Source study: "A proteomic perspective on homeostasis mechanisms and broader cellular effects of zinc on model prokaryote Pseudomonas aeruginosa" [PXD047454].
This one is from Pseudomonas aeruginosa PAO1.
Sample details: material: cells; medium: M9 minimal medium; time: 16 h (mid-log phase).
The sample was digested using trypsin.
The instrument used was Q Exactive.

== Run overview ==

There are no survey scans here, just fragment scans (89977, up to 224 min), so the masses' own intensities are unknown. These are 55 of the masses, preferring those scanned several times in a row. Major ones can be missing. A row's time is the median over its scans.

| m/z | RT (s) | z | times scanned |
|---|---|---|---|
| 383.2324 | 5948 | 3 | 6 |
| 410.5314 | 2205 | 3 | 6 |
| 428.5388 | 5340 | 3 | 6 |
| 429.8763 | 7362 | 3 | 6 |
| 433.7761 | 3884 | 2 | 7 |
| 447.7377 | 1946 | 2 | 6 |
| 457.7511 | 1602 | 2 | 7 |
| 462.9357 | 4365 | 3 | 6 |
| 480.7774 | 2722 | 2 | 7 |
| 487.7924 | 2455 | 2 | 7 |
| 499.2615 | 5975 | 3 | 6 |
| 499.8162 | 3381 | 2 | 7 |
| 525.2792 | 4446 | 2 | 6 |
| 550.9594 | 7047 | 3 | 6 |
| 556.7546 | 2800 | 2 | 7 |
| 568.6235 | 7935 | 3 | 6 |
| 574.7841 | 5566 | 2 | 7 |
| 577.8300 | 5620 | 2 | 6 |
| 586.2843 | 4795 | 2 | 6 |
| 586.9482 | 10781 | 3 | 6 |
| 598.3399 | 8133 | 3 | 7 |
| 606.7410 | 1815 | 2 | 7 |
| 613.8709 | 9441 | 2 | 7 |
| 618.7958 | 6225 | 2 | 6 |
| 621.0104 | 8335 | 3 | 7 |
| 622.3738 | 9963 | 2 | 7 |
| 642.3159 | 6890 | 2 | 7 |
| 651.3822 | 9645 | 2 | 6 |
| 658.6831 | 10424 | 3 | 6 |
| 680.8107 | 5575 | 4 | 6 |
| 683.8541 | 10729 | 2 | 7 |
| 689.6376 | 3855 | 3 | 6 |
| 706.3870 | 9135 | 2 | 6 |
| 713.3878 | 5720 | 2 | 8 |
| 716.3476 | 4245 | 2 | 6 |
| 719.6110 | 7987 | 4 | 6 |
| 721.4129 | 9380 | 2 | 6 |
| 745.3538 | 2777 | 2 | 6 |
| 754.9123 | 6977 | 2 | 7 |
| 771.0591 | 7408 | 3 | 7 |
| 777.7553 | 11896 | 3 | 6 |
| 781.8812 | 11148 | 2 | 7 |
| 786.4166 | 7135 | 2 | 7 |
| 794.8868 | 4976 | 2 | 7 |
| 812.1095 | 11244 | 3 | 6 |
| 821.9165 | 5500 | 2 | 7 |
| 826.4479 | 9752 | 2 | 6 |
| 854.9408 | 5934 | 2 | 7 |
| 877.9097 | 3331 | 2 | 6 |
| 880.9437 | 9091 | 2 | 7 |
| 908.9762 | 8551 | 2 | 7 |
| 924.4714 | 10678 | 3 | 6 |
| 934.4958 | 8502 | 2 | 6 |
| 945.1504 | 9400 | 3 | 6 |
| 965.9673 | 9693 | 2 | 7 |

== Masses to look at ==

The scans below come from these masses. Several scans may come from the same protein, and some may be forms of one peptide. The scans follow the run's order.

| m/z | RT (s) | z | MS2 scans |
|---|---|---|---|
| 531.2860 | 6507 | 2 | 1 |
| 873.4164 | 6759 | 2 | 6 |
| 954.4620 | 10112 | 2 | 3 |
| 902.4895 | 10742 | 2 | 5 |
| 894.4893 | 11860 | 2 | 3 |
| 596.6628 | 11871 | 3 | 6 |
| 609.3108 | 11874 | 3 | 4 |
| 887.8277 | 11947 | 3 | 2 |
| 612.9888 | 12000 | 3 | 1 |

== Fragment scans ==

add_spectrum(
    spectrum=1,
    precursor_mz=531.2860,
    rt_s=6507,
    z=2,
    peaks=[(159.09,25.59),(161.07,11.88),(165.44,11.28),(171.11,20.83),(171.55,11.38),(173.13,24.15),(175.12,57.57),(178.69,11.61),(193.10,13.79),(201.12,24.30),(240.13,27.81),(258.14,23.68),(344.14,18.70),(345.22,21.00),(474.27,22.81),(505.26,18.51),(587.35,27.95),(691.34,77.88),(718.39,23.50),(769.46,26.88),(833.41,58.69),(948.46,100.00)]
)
Peak labels: y5 at 505.26, y6 +W at 691.34, y9 +GSL at 948.46, b2 +LG at 171.11, b3 +S at 258.14, b3-H2O at 240.13, SL-CO internal at 173.13, SL internal at 201.12, immonium W at 159.09
Proposed peptide: LGSLWSDGVK
Conf.: fairly high
Other contenders: -
From: Bifunctional alpha/beta hydrolase/class I SAM-dependent methyltransferase (PA2540, Q9I0U4)
Probable second peptide in the scan: IDDMIEGLR (2+, m/z 531.27): y1 at 175.12, b3 at 344.14, y3 at 345.22, y4 at 474.27, y5 at 587.35, y6 at 718.39, y7 at 833.41

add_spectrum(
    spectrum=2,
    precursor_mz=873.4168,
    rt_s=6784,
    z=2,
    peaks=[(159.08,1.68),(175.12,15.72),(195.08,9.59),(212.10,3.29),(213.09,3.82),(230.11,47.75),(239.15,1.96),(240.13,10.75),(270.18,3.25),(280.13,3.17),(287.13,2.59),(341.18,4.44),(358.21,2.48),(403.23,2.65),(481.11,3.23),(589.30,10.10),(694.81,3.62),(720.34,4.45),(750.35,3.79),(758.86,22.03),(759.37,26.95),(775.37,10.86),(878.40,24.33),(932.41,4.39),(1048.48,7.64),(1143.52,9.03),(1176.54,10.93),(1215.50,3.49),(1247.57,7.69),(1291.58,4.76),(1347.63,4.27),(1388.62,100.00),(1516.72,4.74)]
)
Peak labels: y1 +R at 175.12, y3 +ID at 403.23, y4 +W at 589.30, y6 +GE at 775.37, y8 +C(cam)L at 1048.48, y9 +Q at 1176.54, y11 +PD at 1388.62, y11 2+ at 694.81, y12 +K at 1516.72, y12 2+ at 758.86, b2 +TQ at 230.11, b3 +K at 358.21, y12-NH3 2+ at 750.35, b2-H2O at 212.10, b2-NH3 at 213.09, b3-NH3 at 341.18, y12 2+ isotope at 759.37
Proposed peptide: TQKPDQC(cam)LGEWIDR
Conf.: high
Other contenders: -
From: Glyceraldehyde-3-phosphate dehydrogenase (gap, A0A0D6H5J6)

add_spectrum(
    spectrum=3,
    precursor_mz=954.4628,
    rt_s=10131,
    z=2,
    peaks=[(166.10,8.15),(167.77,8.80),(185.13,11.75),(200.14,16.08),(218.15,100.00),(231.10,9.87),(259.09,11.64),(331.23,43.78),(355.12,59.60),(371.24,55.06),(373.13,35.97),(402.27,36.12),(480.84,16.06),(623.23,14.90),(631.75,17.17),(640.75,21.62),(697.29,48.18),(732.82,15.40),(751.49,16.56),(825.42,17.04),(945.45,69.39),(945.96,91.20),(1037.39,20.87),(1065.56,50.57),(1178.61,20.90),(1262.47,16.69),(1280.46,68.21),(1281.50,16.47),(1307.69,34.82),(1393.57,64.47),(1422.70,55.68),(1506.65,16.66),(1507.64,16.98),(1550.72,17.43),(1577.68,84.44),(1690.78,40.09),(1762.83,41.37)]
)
Peak labels: -
Proposed peptide: unknown

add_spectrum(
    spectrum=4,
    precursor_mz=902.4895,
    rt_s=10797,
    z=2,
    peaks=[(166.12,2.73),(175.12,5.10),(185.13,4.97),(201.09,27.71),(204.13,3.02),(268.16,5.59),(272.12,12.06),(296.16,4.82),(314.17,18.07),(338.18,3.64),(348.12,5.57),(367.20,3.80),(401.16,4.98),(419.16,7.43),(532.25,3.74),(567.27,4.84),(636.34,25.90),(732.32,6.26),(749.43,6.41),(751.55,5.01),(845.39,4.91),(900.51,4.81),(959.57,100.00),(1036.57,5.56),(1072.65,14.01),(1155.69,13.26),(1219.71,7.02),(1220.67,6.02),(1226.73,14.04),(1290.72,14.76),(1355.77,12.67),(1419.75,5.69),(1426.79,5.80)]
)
Peak labels: y1 +R at 175.12, y2 +Y at 338.18, y5 +GQL at 636.34, y6 +I at 749.43, y8 +PL at 959.57, y9 +I at 1072.65, y11 +AM(ox) at 1290.72, b2 +EA at 201.09, b3 +I at 314.17, b7 at 732.32, y10-CH4SO at 1155.69, y11-CH4SO at 1226.73, y12-CH4SO at 1355.77, y13-CH4SO at 1426.79, b3-H2O at 296.16, b4-H2O at 367.20, b6-H2O at 567.27, AI internal at 185.13, AEA internal at 272.12, EAM(ox) internal at 348.12, AEAM(ox) internal at 419.16
Proposed peptide: EAIAEAM(ox)IPLIGQLYR
Conf.: high
Other contenders: -
From: Glyceraldehyde-3-phosphate dehydrogenase (gap, A0A0D6H5J6)

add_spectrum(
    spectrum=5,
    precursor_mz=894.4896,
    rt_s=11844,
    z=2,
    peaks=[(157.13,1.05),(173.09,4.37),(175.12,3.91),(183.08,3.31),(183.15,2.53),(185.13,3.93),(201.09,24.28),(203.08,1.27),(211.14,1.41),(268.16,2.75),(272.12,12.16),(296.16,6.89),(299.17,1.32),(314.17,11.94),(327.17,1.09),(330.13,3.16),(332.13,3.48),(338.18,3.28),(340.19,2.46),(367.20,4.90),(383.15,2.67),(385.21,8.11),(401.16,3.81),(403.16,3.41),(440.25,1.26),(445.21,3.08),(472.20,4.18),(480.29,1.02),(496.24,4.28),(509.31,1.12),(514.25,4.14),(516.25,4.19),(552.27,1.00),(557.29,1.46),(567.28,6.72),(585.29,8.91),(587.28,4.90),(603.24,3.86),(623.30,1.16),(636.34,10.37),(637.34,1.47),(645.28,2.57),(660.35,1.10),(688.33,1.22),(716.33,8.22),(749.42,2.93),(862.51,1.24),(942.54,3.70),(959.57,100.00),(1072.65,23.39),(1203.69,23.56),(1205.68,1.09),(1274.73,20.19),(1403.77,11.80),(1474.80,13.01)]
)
Compared with scan 4, this peptide measures about 16.00 Da lighter. Recurring here: scan 4's b2, b3, y1, y2, y5, y8 and y9. Moved by the same mass: that scan's b7 to 716.33, y11 to 1274.73.
Peak labels: y1 +R at 175.12, y2 +Y at 338.18, y5 +GQL at 636.34, y7 +LI at 862.51, y8 +P at 959.57, y8 2+ at 480.29, y9 +I at 1072.65, y10 +M at 1203.69, y11 +A at 1274.73, y12 +E at 1403.77, y13 +A at 1474.80, b2 +EA at 201.09, b3 +I at 314.17, b4 +A at 385.21, b5 +E at 514.25, b6 +A at 585.29, b7 +M at 716.33, y8-NH3 at 942.54, b2-H2O at 183.08, b3-H2O at 296.16, b4-H2O at 367.20, b5-H2O at 496.24, b6-H2O at 567.28, a2 at 173.09, a6 at 557.29, a7 at 688.33, AI-CO internal at 157.13, IP-CO internal at 183.15, AI internal at 185.13, AM internal at 203.08, IP internal at 211.14, AEA internal at 272.12, IGQ internal at 299.17, EAM internal at 332.13, AEAM internal at 403.16, EAMI internal at 445.21, PLIGQ internal at 509.31
Proposed peptide: EAIAEAMIPLIGQLYR
Conf.: high
Other contenders: -
From: Glyceraldehyde-3-phosphate dehydrogenase (gap, A0A0D6H5J6)

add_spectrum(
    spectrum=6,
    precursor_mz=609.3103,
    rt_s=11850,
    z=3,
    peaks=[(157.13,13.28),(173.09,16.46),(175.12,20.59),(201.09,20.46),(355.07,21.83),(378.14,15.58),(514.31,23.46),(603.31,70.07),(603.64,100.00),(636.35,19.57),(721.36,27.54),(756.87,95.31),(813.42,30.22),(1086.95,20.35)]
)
Peak labels: y1 +R at 175.12, y5 at 636.35, y12 2+ at 721.36, y13 2+ +A at 756.87, y14 2+ +I at 813.42, b2 +EA at 201.09, a2 at 173.09, prec-H2O 3+ at 603.31, prec-NH3 3+ at 603.64
Proposed peptide: EAIAEAMIPLIGQLYR and a calcium ion in place of two protons (+37.947 Da), position not fixed by the fragments
Conf.: low
Other contenders: -
From: Glyceraldehyde-3-phosphate dehydrogenase (gap, A0A0D6H5J6), if the peptide is right

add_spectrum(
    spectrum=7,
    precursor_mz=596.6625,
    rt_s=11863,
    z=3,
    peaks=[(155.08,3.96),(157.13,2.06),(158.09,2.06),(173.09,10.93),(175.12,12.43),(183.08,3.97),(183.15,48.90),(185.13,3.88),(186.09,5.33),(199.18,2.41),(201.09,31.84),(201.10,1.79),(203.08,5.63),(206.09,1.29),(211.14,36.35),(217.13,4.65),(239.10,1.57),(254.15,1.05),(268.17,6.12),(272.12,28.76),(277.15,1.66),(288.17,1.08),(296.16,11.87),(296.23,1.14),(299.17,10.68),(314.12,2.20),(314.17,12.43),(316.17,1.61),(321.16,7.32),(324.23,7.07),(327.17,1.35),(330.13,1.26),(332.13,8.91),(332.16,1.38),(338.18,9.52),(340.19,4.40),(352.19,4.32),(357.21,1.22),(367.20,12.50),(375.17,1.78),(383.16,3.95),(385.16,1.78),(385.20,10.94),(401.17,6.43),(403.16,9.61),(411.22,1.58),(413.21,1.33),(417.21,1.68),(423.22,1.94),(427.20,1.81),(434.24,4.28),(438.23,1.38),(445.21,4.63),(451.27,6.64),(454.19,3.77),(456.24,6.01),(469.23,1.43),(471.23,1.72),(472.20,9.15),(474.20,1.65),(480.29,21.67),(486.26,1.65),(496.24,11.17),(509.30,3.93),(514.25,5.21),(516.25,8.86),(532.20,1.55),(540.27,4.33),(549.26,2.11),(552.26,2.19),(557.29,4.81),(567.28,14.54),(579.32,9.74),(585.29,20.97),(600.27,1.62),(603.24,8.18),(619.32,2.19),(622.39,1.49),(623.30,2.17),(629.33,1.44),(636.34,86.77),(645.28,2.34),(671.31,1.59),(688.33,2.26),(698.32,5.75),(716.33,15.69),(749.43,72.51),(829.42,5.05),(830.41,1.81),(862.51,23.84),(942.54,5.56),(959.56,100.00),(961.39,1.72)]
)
Same neutral mass as scan 5, in a different charge state and at about the same time. The peaks in common include scan 5's b6, b7, y1, y2, y5, y7, y8 and y8 2+.
Peak labels: y1 +R at 175.12, y2 +Y at 338.18, y3 +L at 451.27, y4 +Q at 579.32, y5 +G at 636.34, y6 +I at 749.43, y7 +L at 862.51, y8 +P at 959.56, y8 2+ at 480.29, b2 +EA at 201.09, b3 +I at 314.17, b4 +A at 385.20, b5 +E at 514.25, b6 +A at 585.29, b7 +M at 716.33, b8 +I at 829.42, y1-NH3 at 158.09, y2-NH3 at 321.16, y3-NH3 at 434.24, y5-NH3 at 619.32, y8-NH3 at 942.54, b2-H2O at 183.08, b3-H2O at 296.16, b4-H2O at 367.20, b5-H2O at 496.24, b6-H2O at 567.28, b7-H2O at 698.32, a2 at 173.09, a5 at 486.26, a6 at 557.29, AI-CO internal at 157.13, IP-CO internal at 183.15, AI internal at 185.13, GQ internal at 186.09, AM internal at 203.08, IP internal at 211.14, AEA internal at 272.12, LY internal at 277.15, IGQ internal at 299.17, EAM-H2O internal at 314.12, AMI internal at 316.17, IPL internal at 324.23, EAM internal at 332.13, AEAM internal at 403.16, EAMI internal at 445.21, PLIGQ internal at 509.30, PLIGQL internal at 622.39
Proposed peptide: EAIAEAMIPLIGQLYR
Conf.: high
Other contenders: -
From: Glyceraldehyde-3-phosphate dehydrogenase (gap, A0A0D6H5J6)

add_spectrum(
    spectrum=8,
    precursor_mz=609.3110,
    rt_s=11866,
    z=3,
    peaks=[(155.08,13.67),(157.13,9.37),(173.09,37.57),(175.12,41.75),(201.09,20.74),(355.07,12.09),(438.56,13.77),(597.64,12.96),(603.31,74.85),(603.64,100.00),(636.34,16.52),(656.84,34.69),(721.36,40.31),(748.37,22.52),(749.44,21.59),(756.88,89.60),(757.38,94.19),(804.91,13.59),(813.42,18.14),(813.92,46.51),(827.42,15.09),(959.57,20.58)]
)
Peak labels: y1 +R at 175.12, y5 at 636.34, y6 +I at 749.44, y8 +PL at 959.57, y12 2+ at 721.36, y13 2+ +A at 756.88, y14 2+ +I at 813.42, b2 +EA at 201.09, y13-NH3 2+ at 748.37, y14-NH3 2+ at 804.91, a2 at 173.09, prec-H2O 3+ at 603.31, prec-NH3 3+ at 603.64, y13 2+ isotope at 757.38
Proposed peptide: EAIAEAMIPLIGQLYR, carrying a calcium ion in place of two protons (+37.947 Da) at an undetermined site
Conf.: low
Other contenders: -
From: Glyceraldehyde-3-phosphate dehydrogenase (gap, A0A0D6H5J6), if the peptide is right

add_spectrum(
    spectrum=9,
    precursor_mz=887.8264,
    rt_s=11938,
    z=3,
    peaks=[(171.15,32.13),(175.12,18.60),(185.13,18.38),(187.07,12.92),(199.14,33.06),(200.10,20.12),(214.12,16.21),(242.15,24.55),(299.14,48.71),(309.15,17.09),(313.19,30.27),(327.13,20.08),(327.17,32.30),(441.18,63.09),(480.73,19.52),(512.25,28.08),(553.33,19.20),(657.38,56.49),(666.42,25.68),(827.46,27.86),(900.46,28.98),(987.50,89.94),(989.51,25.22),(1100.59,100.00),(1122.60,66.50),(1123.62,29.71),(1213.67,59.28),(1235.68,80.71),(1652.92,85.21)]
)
Peak labels: y1 +R at 175.12, y5 at 657.38, y8 +GAD at 900.46, y9 +S at 987.50, y10 +I at 1100.59, y11 +L at 1213.67, y15 at 1652.92, b2 +VV at 199.14, b24-NH3 2+ at 1235.68, a2 at 171.15, AI internal at 185.13, AD internal at 187.07, AQ internal at 200.10, IQ internal at 242.15, PTQ-H2O internal at 309.15, QAI internal at 313.19, PTQ internal at 327.17, PTQLL internal at 553.33, PTQLLI internal at 666.42
Proposed peptide: VVADAQAIQIPTQLLISGADFVVHR
Conf.: fairly high
Other contenders: -
From: Bifunctional alpha/beta hydrolase/class I SAM-dependent methyltransferase (PA2540, Q9I0U4)

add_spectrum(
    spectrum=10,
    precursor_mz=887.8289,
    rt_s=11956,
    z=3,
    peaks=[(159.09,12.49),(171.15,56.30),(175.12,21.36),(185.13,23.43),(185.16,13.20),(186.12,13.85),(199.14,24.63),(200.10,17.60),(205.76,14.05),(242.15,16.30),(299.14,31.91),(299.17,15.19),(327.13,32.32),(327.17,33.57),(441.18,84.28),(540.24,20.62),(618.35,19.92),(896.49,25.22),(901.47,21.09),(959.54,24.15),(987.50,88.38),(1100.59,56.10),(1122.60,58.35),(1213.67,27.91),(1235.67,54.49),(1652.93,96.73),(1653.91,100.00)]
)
The same precursor as scan 9 and at about the same time. Shared peaks include scan 9's b2, y1, y9, y10, y11 and y15.
Peak labels: y1 +R at 175.12, y9 at 987.50, y10 +I at 1100.59, y11 +L at 1213.67, y15 at 1652.93, b2 +VV at 199.14, b9 at 896.49, b24-NH3 2+ at 1235.67, a2 at 171.15, AI internal at 185.13, AQ internal at 200.10, IQ internal at 242.15, PTQ internal at 327.17
Proposed peptide: VVADAQAIQIPTQLLISGADFVVHR
Conf.: fairly high
Other contenders: -
From: Bifunctional alpha/beta hydrolase/class I SAM-dependent methyltransferase (PA2540, Q9I0U4)

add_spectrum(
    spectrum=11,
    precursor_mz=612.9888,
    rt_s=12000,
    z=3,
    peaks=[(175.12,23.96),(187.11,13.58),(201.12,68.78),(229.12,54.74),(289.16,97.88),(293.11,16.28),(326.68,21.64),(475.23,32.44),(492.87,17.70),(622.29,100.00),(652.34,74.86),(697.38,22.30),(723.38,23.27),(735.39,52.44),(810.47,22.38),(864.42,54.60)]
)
Peak labels: y1 +R at 175.12, y2 +N at 289.16, y4 +AD at 475.23, y5 +F at 622.29, y6 +L at 735.39, y7 +E at 864.42, b8 at 697.38, b9 +L at 810.47, VS internal at 187.11, SL internal at 201.12, YE internal at 293.11
Proposed peptide: PSLGVVSGLYELFADNR
Conf.: low
Other contenders: PSLGVVSGIYELFADNR [low]
From: Bifunctional alpha/beta hydrolase/class I SAM-dependent methyltransferase (PA2540, Q9I0U4)

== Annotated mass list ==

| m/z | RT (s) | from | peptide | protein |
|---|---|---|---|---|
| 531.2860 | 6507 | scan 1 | LGSLWSDGVK | Bifunctional alpha/beta hydrolase/class I SAM-dependent methyltransferase (Q9I0U4) |
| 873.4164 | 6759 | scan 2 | TQKPDQC(cam)LGEWIDR | gap |
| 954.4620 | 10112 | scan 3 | unassigned | - |
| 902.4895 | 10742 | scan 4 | EAIAEAM(ox)IPLIGQLYR | gap |
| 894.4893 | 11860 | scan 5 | EAIAEAMIPLIGQLYR | gap |
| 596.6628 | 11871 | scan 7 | EAIAEAMIPLIGQLYR | gap |
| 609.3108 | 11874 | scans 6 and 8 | EAIAEAMIPLIGQLYR + a calcium ion in place of two protons (+37.947 Da) (site open) (only a guess) | gap, if the peptide is right |
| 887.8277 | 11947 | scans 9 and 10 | VVADAQAIQIPTQLLISGADFVVHR | Bifunctional alpha/beta hydrolase/class I SAM-dependent methyltransferase (Q9I0U4) |
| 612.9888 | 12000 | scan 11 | PSLGVVSGLYELFADNR (I or L uncertain) | Bifunctional alpha/beta hydrolase/class I SAM-dependent methyltransferase (Q9I0U4) |

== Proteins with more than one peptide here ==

- Scans 1, 9, 10 and 11: 3 peptides of Bifunctional alpha/beta hydrolase/class I SAM-dependent methyltransferase (PA2540, Q9I0U4). These scans cover residues 211-235, 331-340 and 482-498 of its 586 residues.
- Scans 2, 4, 5 and 7: 2 peptides of Glyceraldehyde-3-phosphate dehydrogenase (gap, A0A0D6H5J6). These scans cover residues 8-37 of its 488 residues. Scans 6 and 8 may belong here too.